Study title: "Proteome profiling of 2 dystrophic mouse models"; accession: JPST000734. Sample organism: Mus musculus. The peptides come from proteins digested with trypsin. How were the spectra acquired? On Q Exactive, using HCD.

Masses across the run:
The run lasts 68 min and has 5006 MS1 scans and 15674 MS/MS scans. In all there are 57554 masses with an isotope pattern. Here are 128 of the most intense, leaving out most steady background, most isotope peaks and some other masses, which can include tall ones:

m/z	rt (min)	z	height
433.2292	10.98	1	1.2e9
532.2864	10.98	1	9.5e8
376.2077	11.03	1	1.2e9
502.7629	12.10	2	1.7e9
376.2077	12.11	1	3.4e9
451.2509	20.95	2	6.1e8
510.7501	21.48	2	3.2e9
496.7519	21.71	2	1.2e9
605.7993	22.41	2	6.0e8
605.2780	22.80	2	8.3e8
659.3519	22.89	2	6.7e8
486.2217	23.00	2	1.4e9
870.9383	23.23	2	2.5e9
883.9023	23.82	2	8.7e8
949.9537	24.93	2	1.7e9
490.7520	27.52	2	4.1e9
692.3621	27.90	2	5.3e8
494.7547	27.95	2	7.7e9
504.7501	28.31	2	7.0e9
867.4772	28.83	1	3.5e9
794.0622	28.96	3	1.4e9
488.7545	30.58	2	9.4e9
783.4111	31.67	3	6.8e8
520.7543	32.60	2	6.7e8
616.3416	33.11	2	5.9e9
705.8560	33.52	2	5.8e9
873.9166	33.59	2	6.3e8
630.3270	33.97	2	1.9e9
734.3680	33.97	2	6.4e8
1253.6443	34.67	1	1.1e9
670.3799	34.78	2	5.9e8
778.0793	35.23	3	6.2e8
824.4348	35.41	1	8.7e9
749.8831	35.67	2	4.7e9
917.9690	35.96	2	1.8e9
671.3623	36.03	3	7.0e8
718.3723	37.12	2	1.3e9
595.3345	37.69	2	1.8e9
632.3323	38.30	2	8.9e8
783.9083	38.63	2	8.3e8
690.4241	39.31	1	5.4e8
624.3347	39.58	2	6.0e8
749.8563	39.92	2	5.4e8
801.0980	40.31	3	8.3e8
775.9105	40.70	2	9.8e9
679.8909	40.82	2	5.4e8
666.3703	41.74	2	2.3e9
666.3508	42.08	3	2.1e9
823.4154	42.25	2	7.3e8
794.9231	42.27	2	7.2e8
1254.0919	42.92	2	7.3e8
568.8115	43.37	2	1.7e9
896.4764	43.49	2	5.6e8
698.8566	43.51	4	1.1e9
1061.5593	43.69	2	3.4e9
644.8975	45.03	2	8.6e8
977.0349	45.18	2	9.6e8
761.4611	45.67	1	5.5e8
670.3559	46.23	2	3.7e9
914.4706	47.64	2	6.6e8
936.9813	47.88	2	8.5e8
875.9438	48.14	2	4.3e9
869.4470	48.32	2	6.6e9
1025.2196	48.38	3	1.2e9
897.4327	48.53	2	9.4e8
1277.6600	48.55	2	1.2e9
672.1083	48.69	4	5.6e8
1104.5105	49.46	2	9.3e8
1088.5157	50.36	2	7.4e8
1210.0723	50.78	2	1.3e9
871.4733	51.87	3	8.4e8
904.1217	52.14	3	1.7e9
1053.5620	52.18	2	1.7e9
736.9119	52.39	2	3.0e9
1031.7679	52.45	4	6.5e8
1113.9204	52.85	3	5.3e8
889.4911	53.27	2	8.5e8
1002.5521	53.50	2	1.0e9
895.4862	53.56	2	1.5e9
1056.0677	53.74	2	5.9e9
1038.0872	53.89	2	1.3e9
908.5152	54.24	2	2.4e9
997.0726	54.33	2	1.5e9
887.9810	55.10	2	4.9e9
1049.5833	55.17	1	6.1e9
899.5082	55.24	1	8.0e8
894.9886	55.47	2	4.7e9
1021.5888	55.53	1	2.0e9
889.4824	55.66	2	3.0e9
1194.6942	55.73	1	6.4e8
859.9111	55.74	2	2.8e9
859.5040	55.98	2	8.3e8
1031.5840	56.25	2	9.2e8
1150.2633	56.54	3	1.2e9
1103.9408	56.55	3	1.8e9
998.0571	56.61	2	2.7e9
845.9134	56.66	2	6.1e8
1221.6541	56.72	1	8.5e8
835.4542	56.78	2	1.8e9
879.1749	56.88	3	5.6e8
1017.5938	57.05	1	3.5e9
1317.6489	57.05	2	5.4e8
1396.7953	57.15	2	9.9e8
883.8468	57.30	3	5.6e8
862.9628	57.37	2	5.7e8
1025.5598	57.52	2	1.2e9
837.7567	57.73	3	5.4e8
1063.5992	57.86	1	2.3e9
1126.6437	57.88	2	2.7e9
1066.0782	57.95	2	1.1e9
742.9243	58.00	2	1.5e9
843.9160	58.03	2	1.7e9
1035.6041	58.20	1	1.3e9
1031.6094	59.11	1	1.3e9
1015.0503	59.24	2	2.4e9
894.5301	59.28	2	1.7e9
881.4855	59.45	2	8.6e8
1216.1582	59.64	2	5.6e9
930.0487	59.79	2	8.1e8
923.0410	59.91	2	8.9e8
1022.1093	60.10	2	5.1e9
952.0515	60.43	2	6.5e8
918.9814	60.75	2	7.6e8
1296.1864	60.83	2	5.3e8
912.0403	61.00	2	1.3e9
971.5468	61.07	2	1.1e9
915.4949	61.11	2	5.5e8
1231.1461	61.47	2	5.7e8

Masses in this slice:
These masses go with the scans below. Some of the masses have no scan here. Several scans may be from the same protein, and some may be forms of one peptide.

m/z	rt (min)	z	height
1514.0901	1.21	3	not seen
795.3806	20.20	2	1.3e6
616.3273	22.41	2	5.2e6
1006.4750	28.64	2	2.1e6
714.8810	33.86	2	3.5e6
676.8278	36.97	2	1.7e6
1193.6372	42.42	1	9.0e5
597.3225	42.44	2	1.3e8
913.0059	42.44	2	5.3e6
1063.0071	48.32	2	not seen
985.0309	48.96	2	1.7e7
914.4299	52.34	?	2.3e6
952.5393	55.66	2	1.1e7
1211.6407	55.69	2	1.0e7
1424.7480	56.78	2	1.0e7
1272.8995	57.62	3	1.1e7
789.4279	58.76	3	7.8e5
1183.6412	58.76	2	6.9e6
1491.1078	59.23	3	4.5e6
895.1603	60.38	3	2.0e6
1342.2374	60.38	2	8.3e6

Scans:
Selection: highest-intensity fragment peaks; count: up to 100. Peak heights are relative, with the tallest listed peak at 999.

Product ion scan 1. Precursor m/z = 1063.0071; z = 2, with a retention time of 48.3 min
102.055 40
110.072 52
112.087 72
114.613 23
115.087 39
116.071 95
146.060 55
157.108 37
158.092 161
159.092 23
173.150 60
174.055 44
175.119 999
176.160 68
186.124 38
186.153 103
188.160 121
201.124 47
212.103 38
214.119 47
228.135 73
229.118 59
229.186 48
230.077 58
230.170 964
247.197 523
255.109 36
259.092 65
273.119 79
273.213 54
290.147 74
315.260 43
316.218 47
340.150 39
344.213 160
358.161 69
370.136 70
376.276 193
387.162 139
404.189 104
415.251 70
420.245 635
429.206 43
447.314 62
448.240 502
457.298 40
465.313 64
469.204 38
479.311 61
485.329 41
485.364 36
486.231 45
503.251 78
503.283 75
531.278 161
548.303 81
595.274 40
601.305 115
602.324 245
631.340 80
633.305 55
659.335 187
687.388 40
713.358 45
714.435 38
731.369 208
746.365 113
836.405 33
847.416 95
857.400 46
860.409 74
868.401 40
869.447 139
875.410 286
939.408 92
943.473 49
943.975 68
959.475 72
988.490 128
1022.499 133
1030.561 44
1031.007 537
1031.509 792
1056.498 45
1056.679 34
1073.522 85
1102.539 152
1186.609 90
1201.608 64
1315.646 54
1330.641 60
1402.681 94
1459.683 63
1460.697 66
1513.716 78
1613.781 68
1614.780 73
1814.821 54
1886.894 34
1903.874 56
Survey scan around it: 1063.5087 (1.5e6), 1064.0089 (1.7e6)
Assignments: 175.119 is y1 | 290.147 is y2 | 404.189 is y3 | 503.251 is y4 | 602.324 is y5 | 731.369 is y6 | 860.409 is y7 | 959.475 is y8 | 1073.522 is y9 | 1186.609 is y10 | 1315.646 is y11 | 1402.681 is y12 | 448.240 is b1 | 595.274 is b2 | 939.408 is b5 | 157.108 is y1-H2O | 158.092 is y1-NH3 | 273.119 is y2-NH3 | 387.162 is y3-NH3 | 486.231 is y4-NH3 | 713.358 is y6-H2O | 1056.498 is y9-NH3 | 1513.716 is y13-NH3 | 1613.781 is y14-CH4SO | 531.278 is b2-CH4SO | 659.335 is b3-CH4SO | 746.365 is b4-CH4SO | 875.410 is b5-CH4SO | 988.490 is b6-CH4SO | 1102.539 is b7-CH4SO | 1201.608 is b8-CH4SO | 1330.641 is b9-CH4SO | 1459.683 is b10-CH4SO | 1886.894 is b14-CH4SO | 420.245 is a1 | 1031.007 is precursor-CH4SO²⁺ | 340.150 is int VEE-H2O | 358.161 is int VEE | 102.055 is imm E | 112.087 is imm R-NH3 | 159.092 is imm W | 230.170 is intact tag | 1031.509 is precursor-CH4SO²⁺ M+1 | 1460.697 is b10-CH4SO M+1 | 1614.780 is y14-CH4SO M+1
Leading candidate: (+229.16)-W(+31.99)M(+15.99)QSELNVEEVVNDR
Match confidence: highly likely
Source protein: Protein MIX23 (Mix23, Q8R3Q6)

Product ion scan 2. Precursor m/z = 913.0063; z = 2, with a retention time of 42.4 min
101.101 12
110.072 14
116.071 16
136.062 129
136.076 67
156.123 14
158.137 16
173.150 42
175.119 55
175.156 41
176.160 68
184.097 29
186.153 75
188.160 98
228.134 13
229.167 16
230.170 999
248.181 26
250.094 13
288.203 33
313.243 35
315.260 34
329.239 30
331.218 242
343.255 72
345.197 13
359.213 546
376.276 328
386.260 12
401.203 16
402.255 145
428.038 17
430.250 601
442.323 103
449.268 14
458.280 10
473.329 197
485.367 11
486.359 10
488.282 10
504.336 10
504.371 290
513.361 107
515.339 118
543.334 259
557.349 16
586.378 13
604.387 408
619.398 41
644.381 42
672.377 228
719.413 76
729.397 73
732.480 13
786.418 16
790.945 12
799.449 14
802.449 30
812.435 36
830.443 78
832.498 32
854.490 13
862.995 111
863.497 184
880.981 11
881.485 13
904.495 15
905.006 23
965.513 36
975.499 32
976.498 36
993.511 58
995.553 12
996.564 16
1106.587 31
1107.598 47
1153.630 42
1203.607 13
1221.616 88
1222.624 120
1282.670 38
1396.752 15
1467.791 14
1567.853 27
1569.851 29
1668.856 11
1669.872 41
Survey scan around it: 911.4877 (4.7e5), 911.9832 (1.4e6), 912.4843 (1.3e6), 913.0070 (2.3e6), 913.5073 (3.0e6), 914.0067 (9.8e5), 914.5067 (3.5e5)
Assignments: 376.276 is y1 | 604.387 is y2 | 719.413 is y3 | 832.498 is y4 | 995.553 is y5 | 1153.630 is y7 | 1282.670 is y8 | 359.213 is b1 | 430.250 is b2 | 543.334 is b3 | 672.377 is b4 | 729.397 is b5 | 830.443 is b6 | 993.511 is b7 | 1106.587 is b8 | 1221.616 is b9 | 586.378 is y2-H2O | 812.435 is b6-H2O | 975.499 is b7-H2O | 1203.607 is b9-H2O | 331.218 is a1 | 402.255 is a2 | 515.339 is a3 | 644.381 is a4 | 802.449 is a6 | 965.513 is a7 | 904.495 is precursor-NH3²⁺ | 401.203 is int IEGT | 136.076 is imm Y | 230.170 is intact tag | 976.498 is b7-H2O M+1 | 1222.624 is b9 M+1
Leading candidate: (+229.16)-EAIEGTYIDK(+100.02)K(+229.16)
Match confidence: highly likely
Source protein: Small ribosomal subunit protein uS17 (Rps11, P62281)

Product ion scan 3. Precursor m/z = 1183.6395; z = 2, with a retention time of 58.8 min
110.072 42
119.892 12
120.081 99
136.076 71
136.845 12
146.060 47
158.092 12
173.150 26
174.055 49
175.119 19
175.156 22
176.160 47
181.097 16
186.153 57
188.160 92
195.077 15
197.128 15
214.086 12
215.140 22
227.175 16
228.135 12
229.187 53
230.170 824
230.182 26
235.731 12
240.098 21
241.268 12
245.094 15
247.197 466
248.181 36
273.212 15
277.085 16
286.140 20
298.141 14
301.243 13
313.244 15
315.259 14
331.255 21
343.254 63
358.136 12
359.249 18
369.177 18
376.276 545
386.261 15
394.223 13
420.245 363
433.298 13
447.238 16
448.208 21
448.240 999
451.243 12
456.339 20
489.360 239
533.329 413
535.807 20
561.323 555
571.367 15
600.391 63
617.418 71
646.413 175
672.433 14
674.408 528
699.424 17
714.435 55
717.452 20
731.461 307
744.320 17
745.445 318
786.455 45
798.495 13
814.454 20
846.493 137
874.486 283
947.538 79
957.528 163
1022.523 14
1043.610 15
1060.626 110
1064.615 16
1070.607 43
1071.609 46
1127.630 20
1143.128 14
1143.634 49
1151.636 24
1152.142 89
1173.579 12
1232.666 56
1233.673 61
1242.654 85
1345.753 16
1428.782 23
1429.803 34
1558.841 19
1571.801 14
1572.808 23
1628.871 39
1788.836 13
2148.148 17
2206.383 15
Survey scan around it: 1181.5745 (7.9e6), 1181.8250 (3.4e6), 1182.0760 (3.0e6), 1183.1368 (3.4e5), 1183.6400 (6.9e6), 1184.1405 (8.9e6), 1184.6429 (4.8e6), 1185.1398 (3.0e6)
Assignments: 376.276 is y1 | 489.360 is y2 | 617.418 is y3 | 731.461 is y4 | 846.493 is y5 | 947.538 is y6 | 1060.626 is y7 | 1232.666 is y9 | 1345.753 is y10 | 448.240 is b1 | 561.323 is b2 | 674.408 is b3 | 745.445 is b4 | 874.486 is b5 | 359.249 is y1-NH3 | 600.391 is y3-NH3 | 714.435 is y4-NH3 | 1428.782 is y11-CH4SO | 1628.871 is y13-CH4SO | 957.528 is b6-CH4SO | 1070.607 is b7-CH4SO | 1127.630 is b8-CH4SO | 1242.654 is b9-CH4SO | 420.245 is a1 | 533.329 is a2 | 646.413 is a3 | 717.452 is a4 | 1151.636 is precursor-CH4SO²⁺ | 197.128 is int LT-H2O | 215.140 is int LT | 227.175 is int LL | 277.085 is int EM(+15.99) | 286.140 is int LGD | 358.136 is int DNQ | 230.170 is intact tag | 1071.609 is b7-CH4SO M+1 | 1233.673 is y9 M+1
Leading candidate: (+229.16)-W(+31.99)LLAEM(+15.99)LGDLTDNQLK(+229.16)
Match confidence: highly likely
Source protein: Eukaryotic translation initiation factor 3 subunit K (Eif3k, Q9DBZ5)

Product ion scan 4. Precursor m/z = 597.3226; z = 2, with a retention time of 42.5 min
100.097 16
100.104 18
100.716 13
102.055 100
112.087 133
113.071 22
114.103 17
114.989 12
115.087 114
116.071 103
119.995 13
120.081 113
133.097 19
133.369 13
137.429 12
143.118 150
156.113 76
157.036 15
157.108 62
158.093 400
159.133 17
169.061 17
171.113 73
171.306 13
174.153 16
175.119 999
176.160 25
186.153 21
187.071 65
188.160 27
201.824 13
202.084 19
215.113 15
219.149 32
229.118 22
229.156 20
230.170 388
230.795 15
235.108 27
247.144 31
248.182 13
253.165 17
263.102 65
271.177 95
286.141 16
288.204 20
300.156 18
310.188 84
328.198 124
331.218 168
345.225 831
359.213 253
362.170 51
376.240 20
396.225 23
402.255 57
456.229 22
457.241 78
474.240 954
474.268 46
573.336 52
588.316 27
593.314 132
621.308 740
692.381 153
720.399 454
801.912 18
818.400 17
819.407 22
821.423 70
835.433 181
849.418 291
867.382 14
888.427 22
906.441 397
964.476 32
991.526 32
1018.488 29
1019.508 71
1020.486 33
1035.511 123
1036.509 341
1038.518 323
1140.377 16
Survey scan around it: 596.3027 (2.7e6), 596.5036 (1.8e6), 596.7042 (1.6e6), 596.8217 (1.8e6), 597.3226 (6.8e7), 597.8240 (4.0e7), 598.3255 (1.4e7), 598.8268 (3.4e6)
Assignments: 175.119 is y1 | 345.225 is y3 | 474.268 is y4 | 573.336 is y5 | 720.399 is y6 | 835.433 is y7 | 359.213 is b1 | 474.240 is b2 | 621.308 is b3 | 849.418 is b5 | 157.108 is y1-H2O | 158.093 is y1-NH3 | 328.198 is y3-NH3 | 457.241 is y4-NH3 | 818.400 is y7-NH3 | 456.229 is b2-H2O | 331.218 is a1 | 593.314 is a3 | 821.423 is a5 | 588.316 is precursor-H2O²⁺ | 143.118 is int AV-CO | 171.113 is int AV | 219.149 is int FV-CO | 229.118 is int VE | 235.108 is int DF-CO | 247.144 is int FV | 263.102 is int DF | 300.156 is int VEA | 362.170 is int DFV | 102.055 is imm E | 112.087 is imm R-NH3 | 120.081 is imm F | 230.170 is intact tag
Leading candidate: (+229.16)-EDFVEAVR
Match confidence: almost certain
Source protein: Ankyrin repeat and BTB/POZ domain-containing protein 1 (Abtb1, Q99LJ2)

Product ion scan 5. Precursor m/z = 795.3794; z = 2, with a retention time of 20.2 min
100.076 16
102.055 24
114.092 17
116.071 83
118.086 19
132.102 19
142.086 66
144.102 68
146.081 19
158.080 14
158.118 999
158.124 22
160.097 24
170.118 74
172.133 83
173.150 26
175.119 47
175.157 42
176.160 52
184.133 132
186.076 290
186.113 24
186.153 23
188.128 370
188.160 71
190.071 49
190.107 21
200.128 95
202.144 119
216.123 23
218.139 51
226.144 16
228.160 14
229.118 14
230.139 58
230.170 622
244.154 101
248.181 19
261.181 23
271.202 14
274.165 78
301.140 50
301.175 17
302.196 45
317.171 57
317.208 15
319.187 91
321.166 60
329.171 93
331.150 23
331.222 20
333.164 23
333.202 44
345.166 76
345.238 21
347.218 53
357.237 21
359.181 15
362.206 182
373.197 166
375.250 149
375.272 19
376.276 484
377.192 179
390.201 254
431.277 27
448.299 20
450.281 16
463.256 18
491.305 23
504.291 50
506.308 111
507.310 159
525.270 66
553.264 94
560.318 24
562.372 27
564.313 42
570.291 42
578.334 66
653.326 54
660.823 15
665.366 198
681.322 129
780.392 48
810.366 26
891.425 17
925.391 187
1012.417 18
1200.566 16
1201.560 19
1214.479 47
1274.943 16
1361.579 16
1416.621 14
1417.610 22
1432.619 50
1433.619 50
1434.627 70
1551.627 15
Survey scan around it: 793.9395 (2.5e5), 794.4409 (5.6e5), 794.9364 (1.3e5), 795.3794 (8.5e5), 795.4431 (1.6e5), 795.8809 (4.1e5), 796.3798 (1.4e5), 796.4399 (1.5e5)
Assignments: 376.276 is y1 | 491.305 is y2 | 578.334 is y3 | 665.366 is y4 | 780.392 is y5 | 1200.566 is y8 | 390.201 is b1 | 553.264 is b2 | 681.322 is b3 | 810.366 is b4 | 925.391 is b5 | 1012.417 is b6 | 1214.479 is b8 | 560.318 is y3-H2O | 891.425 is y6-H2O | 362.206 is a1 | 525.270 is a2 | 653.326 is a3 | 102.055 is imm E | 230.170 is intact tag | 1201.560 is y8 M+1
Leading candidate: (+229.16)-C(+57.02)YQEDSSDK(+229.16)
Match confidence: almost certain
Source protein: Lysine-specific demethylase 2A (Kdm2a, P59997)

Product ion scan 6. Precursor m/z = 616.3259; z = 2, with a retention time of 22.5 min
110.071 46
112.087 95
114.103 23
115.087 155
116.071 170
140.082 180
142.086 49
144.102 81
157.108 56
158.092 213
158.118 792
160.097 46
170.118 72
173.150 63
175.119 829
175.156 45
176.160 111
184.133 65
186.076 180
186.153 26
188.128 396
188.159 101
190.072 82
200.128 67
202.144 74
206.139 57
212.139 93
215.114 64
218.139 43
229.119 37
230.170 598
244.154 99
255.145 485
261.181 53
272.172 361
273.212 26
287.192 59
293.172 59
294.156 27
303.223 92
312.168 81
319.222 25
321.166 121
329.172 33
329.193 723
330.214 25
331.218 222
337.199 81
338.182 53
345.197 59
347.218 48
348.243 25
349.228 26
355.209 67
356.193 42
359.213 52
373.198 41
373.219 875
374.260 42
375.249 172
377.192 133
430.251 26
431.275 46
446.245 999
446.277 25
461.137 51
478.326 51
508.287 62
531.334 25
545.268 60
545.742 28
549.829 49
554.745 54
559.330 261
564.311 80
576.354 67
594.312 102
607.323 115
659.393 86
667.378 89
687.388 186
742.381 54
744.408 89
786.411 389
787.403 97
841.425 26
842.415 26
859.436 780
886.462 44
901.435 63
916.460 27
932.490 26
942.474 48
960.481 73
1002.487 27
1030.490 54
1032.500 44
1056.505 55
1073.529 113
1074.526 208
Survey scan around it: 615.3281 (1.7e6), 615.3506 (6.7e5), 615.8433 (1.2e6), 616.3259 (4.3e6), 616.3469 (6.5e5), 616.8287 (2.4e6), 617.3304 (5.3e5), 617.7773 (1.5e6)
Assignments: 175.119 is y1 | 272.172 is y2 | 373.219 is y3 | 545.268 is y5 | 786.411 is y7 | 901.435 is y8 | 331.218 is b1 | 446.245 is b2 | 559.330 is b3 | 687.388 is b4 | 744.408 is b5 | 859.436 is b6 | 960.481 is b7 | 157.108 is y1-H2O | 158.092 is y1-NH3 | 255.145 is y2-NH3 | 355.209 is y3-H2O | 356.193 is y3-NH3 | 841.425 is b6-H2O | 842.415 is b6-NH3 | 942.474 is b7-H2O | 303.223 is a1 | 531.334 is a3 | 659.393 is a4 | 932.490 is a7 | 607.323 is precursor-H2O²⁺ | 229.119 is int DL | 112.087 is imm R-NH3 | 230.170 is intact tag
Leading candidate: (+229.16)-TDLQGDTPR
Match confidence: almost certain
Source protein: Diacylglycerol kinase zeta (Dgkz, Q80UP3)

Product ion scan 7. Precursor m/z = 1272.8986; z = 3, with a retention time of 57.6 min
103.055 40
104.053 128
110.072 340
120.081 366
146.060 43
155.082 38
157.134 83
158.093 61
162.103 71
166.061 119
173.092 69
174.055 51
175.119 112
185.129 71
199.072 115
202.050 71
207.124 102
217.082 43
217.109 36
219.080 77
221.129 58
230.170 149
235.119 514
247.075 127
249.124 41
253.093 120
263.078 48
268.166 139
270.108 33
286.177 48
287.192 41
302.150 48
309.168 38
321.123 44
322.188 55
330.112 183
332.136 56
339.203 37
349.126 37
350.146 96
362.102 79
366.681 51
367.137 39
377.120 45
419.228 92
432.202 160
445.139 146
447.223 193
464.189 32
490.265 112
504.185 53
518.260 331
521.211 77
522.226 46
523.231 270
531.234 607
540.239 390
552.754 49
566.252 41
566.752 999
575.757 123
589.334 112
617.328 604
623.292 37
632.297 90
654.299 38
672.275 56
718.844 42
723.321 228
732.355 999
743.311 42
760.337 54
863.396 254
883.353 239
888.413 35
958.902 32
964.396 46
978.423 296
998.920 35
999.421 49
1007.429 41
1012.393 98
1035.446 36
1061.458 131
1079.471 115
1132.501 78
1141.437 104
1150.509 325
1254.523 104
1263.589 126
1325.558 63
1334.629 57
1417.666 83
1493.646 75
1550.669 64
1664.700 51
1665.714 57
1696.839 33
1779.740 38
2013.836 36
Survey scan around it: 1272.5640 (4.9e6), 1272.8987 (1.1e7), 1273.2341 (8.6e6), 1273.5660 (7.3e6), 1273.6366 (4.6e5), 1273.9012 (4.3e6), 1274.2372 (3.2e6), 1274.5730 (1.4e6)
Assignments: no assignments
Leading candidate: no confident match

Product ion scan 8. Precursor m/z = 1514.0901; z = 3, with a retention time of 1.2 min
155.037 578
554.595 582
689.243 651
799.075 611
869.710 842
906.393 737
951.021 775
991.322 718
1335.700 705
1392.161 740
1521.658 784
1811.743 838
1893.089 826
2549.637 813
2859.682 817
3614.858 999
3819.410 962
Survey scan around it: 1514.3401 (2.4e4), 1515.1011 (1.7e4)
Assignments: 1335.700 is y20²⁺
Leading candidate: (+229.16)-EVVLSSNNMDMFSVSVFEDFIYWSDRTHANGSIK(+229.16)R via the M+1 peak
Match confidence: about even
Also possible: (+229.16)-NTFC(+57.02)SGSDLNAVK(+229.16)ALSTPESGVALSMFMQNTLTRFMR (less likely)
More than one peptide fits the precursor and some of the fragments.
Source protein: Prolow-density lipoprotein receptor-related protein 1 (Lrp1, Q91ZX7), if the peptide is right

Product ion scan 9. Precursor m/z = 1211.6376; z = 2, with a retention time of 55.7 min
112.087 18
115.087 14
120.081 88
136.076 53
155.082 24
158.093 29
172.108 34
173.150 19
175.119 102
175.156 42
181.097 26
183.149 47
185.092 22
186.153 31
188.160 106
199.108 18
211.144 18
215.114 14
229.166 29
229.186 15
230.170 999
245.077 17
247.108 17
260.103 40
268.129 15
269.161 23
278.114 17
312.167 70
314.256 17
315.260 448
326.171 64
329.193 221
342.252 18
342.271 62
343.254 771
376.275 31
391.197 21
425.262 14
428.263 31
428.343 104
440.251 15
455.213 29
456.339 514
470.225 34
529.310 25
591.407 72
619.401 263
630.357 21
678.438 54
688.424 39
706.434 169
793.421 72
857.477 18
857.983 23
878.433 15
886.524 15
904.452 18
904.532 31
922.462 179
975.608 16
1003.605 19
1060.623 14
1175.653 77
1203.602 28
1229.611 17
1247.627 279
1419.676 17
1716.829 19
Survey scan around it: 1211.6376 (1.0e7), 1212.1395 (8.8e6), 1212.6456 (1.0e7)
Assignments: 175.119 is y1 | 329.193 is y3 | 428.263 is y4 | 529.310 is y5 | 630.357 is y6 | 793.421 is y7 | 922.462 is y8 | 1247.627 is y11 | 1419.676 is y13 | 343.254 is b1 | 456.339 is b2 | 619.401 is b3 | 706.434 is b4 | 904.532 is b6 | 1003.605 is b7 | 1060.623 is b8 | 1175.653 is b9 | 158.093 is y1-NH3 | 215.114 is y2-NH3 | 312.167 is y3-NH3 | 904.452 is y8-H2O | 1229.611 is y11-H2O | 688.424 is b4-H2O | 886.524 is b6-H2O | 315.260 is a1 | 428.343 is a2 | 591.407 is a3 | 678.438 is a4 | 975.608 is a7 | 155.082 is int PG | 181.097 is int PT-H2O | 183.149 is int PI-CO | 185.092 is int SP | 199.108 is int PT | 211.144 is int PI | 245.077 is int DE | 326.171 is int DPI | 455.213 is int PIDE | 470.225 is int PTVGD | 112.087 is imm R-NH3 | 136.076 is imm Y | 230.170 is intact tag
Leading candidate: (+229.16)-IIYSPTVGDPIDEYTTVPGR
Match confidence: almost certain
Source protein: Collagen alpha-1(XII) chain (Col12a1, Q60847)

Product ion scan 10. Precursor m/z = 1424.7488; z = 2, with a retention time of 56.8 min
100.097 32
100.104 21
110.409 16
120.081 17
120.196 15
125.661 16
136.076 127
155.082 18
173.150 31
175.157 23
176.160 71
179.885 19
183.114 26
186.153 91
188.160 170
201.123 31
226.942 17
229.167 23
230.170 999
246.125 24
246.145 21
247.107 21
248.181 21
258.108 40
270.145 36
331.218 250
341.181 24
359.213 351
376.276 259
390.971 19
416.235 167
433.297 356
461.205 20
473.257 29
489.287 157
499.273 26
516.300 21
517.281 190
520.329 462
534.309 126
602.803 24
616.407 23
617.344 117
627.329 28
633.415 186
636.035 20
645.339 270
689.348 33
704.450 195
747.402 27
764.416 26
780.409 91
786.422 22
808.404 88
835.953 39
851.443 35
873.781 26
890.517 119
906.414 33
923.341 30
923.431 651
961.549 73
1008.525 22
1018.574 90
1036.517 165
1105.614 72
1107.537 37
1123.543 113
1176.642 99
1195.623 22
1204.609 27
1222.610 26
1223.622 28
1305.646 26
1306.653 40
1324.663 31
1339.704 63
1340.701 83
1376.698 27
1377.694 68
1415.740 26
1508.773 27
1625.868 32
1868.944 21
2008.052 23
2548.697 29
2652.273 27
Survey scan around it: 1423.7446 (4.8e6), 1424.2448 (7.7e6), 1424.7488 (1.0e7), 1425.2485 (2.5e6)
Assignments: 376.276 is y1 | 433.297 is y2 | 520.329 is y3 | 633.415 is y4 | 704.450 is y5 | 890.517 is y7 | 961.549 is y8 | 1018.574 is y9 | 1105.614 is y10 | 1176.642 is y11 | 1339.704 is y12 | 359.213 is b1 | 416.235 is b2 | 517.281 is b3 | 645.339 is b4 | 808.404 is b5 | 923.431 is b6 | 1036.517 is b7 | 1123.543 is b8 | 1222.610 is b9 | 499.273 is b3-H2O | 627.329 is b4-H2O | 1204.609 is b9-H2O | 1305.646 is b10-H2O | 1376.698 is b11-H2O | 331.218 is a1 | 489.287 is a3 | 617.344 is a4 | 780.409 is a5 | 1008.525 is a7 | 183.114 is int LS-H2O | 201.123 is int LS | 258.108 is int AGE | 136.076 is imm Y | 230.170 is intact tag | 1223.622 is b9 M+1 | 1306.653 is b10-H2O M+1 | 1340.701 is y12 M+1 | 1377.694 is b11-H2O M+1
Leading candidate: (+229.16)-EGTQYDLSVTALYASGAGEALSGK(+229.16) via the M+2 peak
Match confidence: almost certain
Source protein: Collagen alpha-1(XII) chain (Col12a1, Q60847)

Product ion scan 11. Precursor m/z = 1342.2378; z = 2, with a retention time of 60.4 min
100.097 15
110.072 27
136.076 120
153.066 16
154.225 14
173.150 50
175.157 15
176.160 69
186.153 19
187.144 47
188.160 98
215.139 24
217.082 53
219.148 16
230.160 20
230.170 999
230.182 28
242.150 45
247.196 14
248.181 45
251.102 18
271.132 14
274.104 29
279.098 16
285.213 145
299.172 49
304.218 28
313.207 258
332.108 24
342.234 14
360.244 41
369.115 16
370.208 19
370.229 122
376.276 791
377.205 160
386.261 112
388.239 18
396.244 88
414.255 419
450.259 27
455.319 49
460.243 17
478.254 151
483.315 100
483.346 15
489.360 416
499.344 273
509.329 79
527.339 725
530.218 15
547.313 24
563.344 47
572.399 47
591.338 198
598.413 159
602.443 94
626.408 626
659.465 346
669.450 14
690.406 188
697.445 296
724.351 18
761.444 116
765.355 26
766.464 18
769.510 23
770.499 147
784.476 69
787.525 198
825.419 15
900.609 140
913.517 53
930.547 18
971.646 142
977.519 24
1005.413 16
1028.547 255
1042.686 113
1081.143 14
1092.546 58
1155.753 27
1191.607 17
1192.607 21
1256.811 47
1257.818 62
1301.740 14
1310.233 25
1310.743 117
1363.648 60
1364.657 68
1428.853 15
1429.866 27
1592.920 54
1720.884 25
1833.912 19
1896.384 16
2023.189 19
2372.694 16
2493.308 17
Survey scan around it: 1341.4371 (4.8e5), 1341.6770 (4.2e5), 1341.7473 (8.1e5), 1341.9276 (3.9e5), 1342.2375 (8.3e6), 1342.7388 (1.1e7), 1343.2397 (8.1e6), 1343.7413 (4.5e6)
Assignments: 376.276 is y1 | 489.360 is y2 | 602.443 is y3 | 659.465 is y4 | 787.525 is y5 | 900.609 is y6 | 971.646 is y7 | 1042.686 is y8 | 1256.811 is y10 | 1428.853 is y12 | 377.205 is b1 | 478.254 is b2 | 591.338 is b3 | 690.406 is b4 | 761.444 is b5 | 977.519 is b7 | 1092.546 is b8 | 770.499 is y5-NH3 | 414.255 is b2-CH4SO | 460.243 is b2-H2O | 527.339 is b3-CH4SO | 626.408 is b4-CH4SO | 697.445 is b5-CH4SO | 784.476 is b6-CH4SO | 913.517 is b7-CH4SO | 1028.547 is b8-CH4SO | 1191.607 is b9-CH4SO | 450.259 is a2 | 563.344 is a3 | 1310.233 is precursor-CH4SO²⁺ | 274.104 is int GDT | 299.172 is int IQG | 332.108 is int SED | 370.208 is int AIQG | 136.076 is imm Y | 230.170 is intact tag | 1192.607 is b9-CH4SO M+1 | 1257.818 is y10 M+1
Leading candidate: (+229.16)-M(+15.99)TLVASEDYGDTLAAIQGLLK(+229.16)
Match confidence: almost certain
Source protein: Spectrin alpha chain, non-erythrocytic 1 (Sptan1, P16546)

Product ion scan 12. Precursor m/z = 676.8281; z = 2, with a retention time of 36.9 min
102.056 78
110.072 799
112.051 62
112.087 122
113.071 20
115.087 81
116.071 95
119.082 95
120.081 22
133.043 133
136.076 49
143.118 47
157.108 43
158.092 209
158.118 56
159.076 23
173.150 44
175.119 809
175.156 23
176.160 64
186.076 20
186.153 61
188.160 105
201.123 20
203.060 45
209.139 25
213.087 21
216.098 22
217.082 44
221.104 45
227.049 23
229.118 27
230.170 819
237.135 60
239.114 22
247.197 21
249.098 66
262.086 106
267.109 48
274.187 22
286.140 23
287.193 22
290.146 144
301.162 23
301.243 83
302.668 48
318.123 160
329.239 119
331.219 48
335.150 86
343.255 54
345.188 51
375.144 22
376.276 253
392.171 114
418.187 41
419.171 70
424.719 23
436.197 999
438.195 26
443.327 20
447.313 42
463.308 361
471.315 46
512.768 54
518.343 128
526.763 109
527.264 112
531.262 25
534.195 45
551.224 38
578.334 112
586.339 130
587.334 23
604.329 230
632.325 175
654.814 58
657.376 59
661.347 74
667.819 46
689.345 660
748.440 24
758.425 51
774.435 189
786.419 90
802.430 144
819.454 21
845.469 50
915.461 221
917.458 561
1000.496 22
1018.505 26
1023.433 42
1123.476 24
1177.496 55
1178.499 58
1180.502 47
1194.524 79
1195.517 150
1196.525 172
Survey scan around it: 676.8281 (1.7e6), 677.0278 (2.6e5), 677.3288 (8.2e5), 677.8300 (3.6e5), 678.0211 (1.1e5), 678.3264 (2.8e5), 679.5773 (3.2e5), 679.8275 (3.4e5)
Assignments: 175.119 is y1 | 335.150 is y2 | 436.197 is y3 | 551.224 is y4 | 331.219 is b1 | 632.325 is b4 | 689.345 is b5 | 802.430 is b6 | 917.458 is b7 | 1018.505 is b8 | 157.108 is y1-H2O | 158.092 is y1-NH3 | 318.123 is y2-NH3 | 418.187 is y3-H2O | 419.171 is y3-NH3 | 534.195 is y4-NH3 | 1000.496 is b8-H2O | 604.329 is a4 | 661.347 is a5 | 774.435 is a6 | 667.819 is precursor-H2O²⁺ | 286.140 is int GID | 112.087 is imm R-NH3 | 120.081 is imm F | 133.043 is imm C(cam) | 230.170 is intact tag
Leading candidate: (+229.16)-TD(-18.01)GFGIDTC(+57.02)R
Match confidence: highly likely
Source protein: Calpain small subunit 1 (Capns1, O88456)

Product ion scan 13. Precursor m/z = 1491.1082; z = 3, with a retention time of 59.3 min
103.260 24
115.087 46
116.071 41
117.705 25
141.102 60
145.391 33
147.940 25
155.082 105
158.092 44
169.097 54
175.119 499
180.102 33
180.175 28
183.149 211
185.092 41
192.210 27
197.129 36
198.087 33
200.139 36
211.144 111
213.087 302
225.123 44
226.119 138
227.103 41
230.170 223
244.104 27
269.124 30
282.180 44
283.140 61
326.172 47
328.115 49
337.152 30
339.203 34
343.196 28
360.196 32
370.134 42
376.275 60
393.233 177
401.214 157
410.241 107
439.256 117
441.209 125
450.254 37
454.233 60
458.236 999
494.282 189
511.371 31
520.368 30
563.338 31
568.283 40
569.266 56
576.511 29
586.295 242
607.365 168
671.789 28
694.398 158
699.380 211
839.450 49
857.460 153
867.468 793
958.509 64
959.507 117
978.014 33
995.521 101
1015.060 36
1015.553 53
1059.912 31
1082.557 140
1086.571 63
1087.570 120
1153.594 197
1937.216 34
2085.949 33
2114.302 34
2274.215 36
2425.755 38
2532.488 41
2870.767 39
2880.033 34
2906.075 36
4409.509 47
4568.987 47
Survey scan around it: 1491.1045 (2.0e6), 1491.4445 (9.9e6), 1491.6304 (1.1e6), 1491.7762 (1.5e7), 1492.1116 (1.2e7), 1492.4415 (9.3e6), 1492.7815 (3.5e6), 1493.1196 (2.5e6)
Assignments: 175.119 is y1 | 401.214 is y3 | 458.236 is y4 | 586.295 is y5 | 699.380 is y6 | 867.468 is y8 | 995.521 is y9 | 1082.557 is y10 | 1153.594 is y11 | 393.233 is b1 | 494.282 is b2 | 607.365 is b3 | 694.398 is b4 | 857.460 is b5 | 958.509 is b6 | 1086.571 is b8 | 158.092 is y1-NH3 | 441.209 is y4-NH3 | 568.283 is y5-H2O | 569.266 is y5-NH3 | 839.450 is b5-H2O | 141.102 is int PA-CO | 155.082 is int GP | 169.097 is int PA | 183.149 is int PL-CO | 185.092 is int SP | 211.144 is int PL | 213.087 is int DP | 226.119 is int PQ | 227.103 is int PE | 282.180 is int PAL | 283.140 is int GPQ | 326.172 is int LDP | 328.115 is int DPD | 343.196 is int QIT | 360.196 is int M(+15.99)LV | 410.241 is int QPAL | 439.256 is int PLLD | 454.233 is int PDIQ | 230.170 is intact tag
Leading candidate: (+229.16)-YTLSYTAGPQGSPLLDPDIQITGNNIM(+15.99)LVASQPALQGPER
Match confidence: highly likely
Source protein: Basement membrane-specific heparan sulfate proteoglycan core protein (Hspg2, E9PZ16)

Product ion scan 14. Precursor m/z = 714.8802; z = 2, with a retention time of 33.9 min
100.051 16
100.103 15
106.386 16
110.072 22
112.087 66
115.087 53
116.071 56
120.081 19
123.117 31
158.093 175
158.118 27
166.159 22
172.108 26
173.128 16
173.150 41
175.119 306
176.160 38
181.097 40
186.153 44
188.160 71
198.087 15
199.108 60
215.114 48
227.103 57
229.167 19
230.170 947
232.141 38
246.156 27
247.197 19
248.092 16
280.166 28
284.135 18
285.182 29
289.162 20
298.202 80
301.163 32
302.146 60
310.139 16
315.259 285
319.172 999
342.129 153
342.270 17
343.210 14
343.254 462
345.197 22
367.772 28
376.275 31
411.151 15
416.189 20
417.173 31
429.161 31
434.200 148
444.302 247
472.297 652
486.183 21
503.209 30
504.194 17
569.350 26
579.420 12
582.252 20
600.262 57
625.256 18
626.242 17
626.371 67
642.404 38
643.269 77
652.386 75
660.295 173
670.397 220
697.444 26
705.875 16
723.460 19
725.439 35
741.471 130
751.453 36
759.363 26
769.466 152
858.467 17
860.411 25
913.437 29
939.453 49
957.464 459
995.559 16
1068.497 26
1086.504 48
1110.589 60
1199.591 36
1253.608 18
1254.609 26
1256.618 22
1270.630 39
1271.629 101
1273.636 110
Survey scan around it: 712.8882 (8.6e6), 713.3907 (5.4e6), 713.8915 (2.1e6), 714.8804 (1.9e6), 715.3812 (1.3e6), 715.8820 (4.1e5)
Assignments: 175.119 is y1 | 232.141 is y2 | 319.172 is y3 | 434.200 is y4 | 660.295 is y6 | 759.363 is y7 | 860.411 is y8 | 957.464 is y9 | 1086.504 is y10 | 343.254 is b1 | 472.297 is b2 | 569.350 is b3 | 670.397 is b4 | 769.466 is b5 | 995.559 is b7 | 1110.589 is b8 | 158.093 is y1-NH3 | 215.114 is y2-NH3 | 301.163 is y3-H2O | 302.146 is y3-NH3 | 416.189 is y4-H2O | 417.173 is y4-NH3 | 643.269 is y6-NH3 | 939.453 is y9-H2O | 1068.497 is y10-H2O | 652.386 is b4-H2O | 751.453 is b5-H2O | 315.259 is a1 | 444.302 is a2 | 642.404 is a4 | 741.471 is a5 | 705.875 is precursor-H2O²⁺ | 181.097 is int PT-H2O | 199.108 is int PT | 227.103 is int EP | 342.129 is int PED | 429.161 is int PEDS | 486.183 is int PEDSG | 112.087 is imm R-NH3 | 230.170 is intact tag
Leading candidate: (+229.16)-LEPTVPEDSGR
Match confidence: almost certain
Source protein: Basement membrane-specific heparan sulfate proteoglycan core protein (Hspg2, E9PZ16)

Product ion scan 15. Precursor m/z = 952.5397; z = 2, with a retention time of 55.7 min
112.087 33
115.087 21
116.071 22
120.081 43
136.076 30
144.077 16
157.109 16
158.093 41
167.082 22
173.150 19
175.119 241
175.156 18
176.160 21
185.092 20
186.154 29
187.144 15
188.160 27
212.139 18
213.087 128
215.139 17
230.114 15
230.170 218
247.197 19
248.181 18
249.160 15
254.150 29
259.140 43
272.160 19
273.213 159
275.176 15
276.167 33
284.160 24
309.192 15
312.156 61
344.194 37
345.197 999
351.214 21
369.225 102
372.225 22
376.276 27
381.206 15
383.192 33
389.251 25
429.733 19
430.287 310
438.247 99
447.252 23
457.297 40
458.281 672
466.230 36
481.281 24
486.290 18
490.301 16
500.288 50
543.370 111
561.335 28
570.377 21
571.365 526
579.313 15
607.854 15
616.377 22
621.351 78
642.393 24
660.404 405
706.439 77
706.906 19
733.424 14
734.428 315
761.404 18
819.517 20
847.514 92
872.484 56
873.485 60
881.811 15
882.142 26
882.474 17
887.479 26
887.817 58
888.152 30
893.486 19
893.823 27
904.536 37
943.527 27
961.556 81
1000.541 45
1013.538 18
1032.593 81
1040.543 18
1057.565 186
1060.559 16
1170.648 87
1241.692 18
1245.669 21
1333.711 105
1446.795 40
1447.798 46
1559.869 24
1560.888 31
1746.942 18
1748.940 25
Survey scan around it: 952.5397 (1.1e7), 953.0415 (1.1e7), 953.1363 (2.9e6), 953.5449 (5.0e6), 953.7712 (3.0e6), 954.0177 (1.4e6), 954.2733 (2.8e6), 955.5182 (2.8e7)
Assignments: 175.119 is y1 | 276.167 is y2 | 389.251 is y3 | 490.301 is y4 | 561.335 is y5 | 660.404 is y6 | 872.484 is y8 | 943.527 is y9 | 1000.541 is y10 | 1057.565 is y11 | 1170.648 is y12 | 1333.711 is y13 | 1446.795 is y14 | 1559.869 is y15 | 345.197 is b1 | 458.281 is b2 | 571.365 is b3 | 734.428 is b4 | 847.514 is b5 | 904.536 is b6 | 961.556 is b7 | 1032.593 is b8 | 157.109 is y1-H2O | 158.093 is y1-NH3 | 259.140 is y2-NH3 | 372.225 is y3-NH3 | 642.393 is y6-H2O | 1040.543 is y11-NH3 | 430.287 is a2 | 543.370 is a3 | 819.517 is a5 | 185.092 is int PD-CO | 187.144 is int TL-CO | 213.087 is int PD | 215.139 is int TL | 254.150 is int VAT-H2O | 272.160 is int VAT | 312.156 is int PDV | 383.192 is int APDV | 112.087 is imm R-NH3 | 136.076 is imm Y | 230.170 is intact tag | 873.485 is y8 M+1 | 1447.798 is y14 M+1
Leading candidate: (+229.16)-DIIYIGGAPDVATLTR
Match confidence: almost certain
Source protein: Basement membrane-specific heparan sulfate proteoglycan core protein (Hspg2, E9PZ16)

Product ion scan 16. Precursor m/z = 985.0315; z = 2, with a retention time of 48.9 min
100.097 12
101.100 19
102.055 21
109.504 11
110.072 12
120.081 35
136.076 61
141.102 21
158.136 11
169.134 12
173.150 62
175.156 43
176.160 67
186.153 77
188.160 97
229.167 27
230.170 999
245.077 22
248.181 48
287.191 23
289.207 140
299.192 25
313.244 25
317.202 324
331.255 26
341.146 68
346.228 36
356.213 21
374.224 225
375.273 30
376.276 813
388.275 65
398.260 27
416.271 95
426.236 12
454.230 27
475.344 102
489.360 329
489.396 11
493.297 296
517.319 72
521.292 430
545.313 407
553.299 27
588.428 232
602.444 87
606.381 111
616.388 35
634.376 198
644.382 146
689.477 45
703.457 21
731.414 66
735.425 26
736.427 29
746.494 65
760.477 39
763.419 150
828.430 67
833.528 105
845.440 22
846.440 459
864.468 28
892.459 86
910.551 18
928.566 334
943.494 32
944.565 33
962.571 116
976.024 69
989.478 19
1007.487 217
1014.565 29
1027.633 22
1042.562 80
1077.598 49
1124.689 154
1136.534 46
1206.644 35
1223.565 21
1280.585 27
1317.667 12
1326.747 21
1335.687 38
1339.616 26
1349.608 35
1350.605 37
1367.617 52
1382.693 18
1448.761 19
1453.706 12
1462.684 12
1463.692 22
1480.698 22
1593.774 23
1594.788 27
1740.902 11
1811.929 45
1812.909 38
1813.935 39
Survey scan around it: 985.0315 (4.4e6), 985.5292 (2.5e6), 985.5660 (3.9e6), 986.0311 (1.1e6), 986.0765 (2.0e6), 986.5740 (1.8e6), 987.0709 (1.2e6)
Assignments: 376.276 is y1 | 489.360 is y2 | 602.444 is y3 | 689.477 is y4 | 746.494 is y5 | 833.528 is y6 | 962.571 is y7 | 1077.598 is y8 | 1206.644 is y9 | 1335.687 is y10 | 1448.761 is y11 | 317.202 is b1 | 374.224 is b2 | 521.292 is b3 | 634.376 is b4 | 763.419 is b5 | 892.459 is b6 | 1007.487 is b7 | 1136.534 is b8 | 1223.565 is b9 | 1280.585 is b10 | 1367.617 is b11 | 1480.698 is b12 | 1593.774 is b13 | 944.565 is y7-H2O | 1317.667 is y10-H2O | 356.213 is b2-H2O | 989.478 is b7-H2O | 1349.608 is b11-H2O | 1462.684 is b12-H2O | 289.207 is a1 | 346.228 is a2 | 493.297 is a3 | 606.381 is a4 | 735.425 is a5 | 864.468 is a6 | 1339.616 is a11 | 976.024 is precursor-H2O²⁺ | 245.077 is int ED | 102.055 is imm E | 120.081 is imm F | 230.170 is intact tag | 1350.605 is b11-H2O M+1 | 1594.788 is b13 M+1
Leading candidate: (+229.16)-SGFIEEDESGSILK(+229.16)
Match confidence: more likely than not

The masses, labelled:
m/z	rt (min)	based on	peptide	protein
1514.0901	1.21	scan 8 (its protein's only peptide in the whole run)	(+229.16)-EVVLSSNNMDMFSVSVFEDFIYWSDRTHANGSIK(+229.16)R via the M+1 peak (uncertain)	Lrp1, if the peptide is right (rests on one peptide)
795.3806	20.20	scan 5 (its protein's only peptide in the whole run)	(+229.16)-C(+57.02)YQEDSSDK(+229.16)	Kdm2a (rests on one peptide)
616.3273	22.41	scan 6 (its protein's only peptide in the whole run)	(+229.16)-TDLQGDTPR	Dgkz (rests on one peptide)
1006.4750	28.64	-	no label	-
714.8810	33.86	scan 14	(+229.16)-LEPTVPEDSGR	Hspg2
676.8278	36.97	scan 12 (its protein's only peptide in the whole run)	(+229.16)-TD(-18.01)GFGIDTC(+57.02)R	Capns1 (rests on one peptide)
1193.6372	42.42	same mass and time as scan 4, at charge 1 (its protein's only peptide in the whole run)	(+229.16)-EDFVEAVR	Abtb1 (rests on one peptide)
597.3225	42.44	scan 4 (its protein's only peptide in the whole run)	(+229.16)-EDFVEAVR	Abtb1 (rests on one peptide)
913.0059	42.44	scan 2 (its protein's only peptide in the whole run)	(+229.16)-EAIEGTYIDK(+100.02)K(+229.16)	Rps11 (rests on one peptide)
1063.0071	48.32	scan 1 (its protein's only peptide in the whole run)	(+229.16)-W(+31.99)M(+15.99)QSELNVEEVVNDR	Mix23 (rests on one peptide)
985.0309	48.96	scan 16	(+229.16)-SGFIEEDESGSILK(+229.16) (uncertain)	-
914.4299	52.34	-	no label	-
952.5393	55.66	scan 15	(+229.16)-DIIYIGGAPDVATLTR	Hspg2
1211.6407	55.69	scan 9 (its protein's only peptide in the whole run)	(+229.16)-IIYSPTVGDPIDEYTTVPGR	Col12a1 (rests on one peptide)
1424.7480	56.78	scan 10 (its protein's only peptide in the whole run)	(+229.16)-EGTQYDLSVTALYASGAGEALSGK(+229.16) via the M+2 peak	Col12a1 (rests on one peptide)
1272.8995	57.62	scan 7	no label	-
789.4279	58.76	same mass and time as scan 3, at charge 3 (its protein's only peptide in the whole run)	(+229.16)-W(+31.99)LLAEM(+15.99)LGDLTDNQLK(+229.16)	Eif3k (rests on one peptide)
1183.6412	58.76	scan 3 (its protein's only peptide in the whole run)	(+229.16)-W(+31.99)LLAEM(+15.99)LGDLTDNQLK(+229.16)	Eif3k (rests on one peptide)
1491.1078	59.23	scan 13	(+229.16)-YTLSYTAGPQGSPLLDPDIQITGNNIM(+15.99)LVASQPALQGPER	Hspg2
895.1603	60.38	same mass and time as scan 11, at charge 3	(+229.16)-M(+15.99)TLVASEDYGDTLAAIQGLLK(+229.16)	Sptan1
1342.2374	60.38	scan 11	(+229.16)-M(+15.99)TLVASEDYGDTLAAIQGLLK(+229.16)	Sptan1

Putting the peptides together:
- Scans 9 and 10: 2 peptides of Collagen alpha-1(XII) chain (Col12a1, Q60847). These scans cover residues 875-898 and 2059-2078 of its 3120 residues.
- Scans 13, 14 and 15: 3 peptides of Basement membrane-specific heparan sulfate proteoglycan core protein (Hspg2, E9PZ16). These scans cover residues 1417-1456, 3348-3358 and 4322-4337 of its 4383 residues.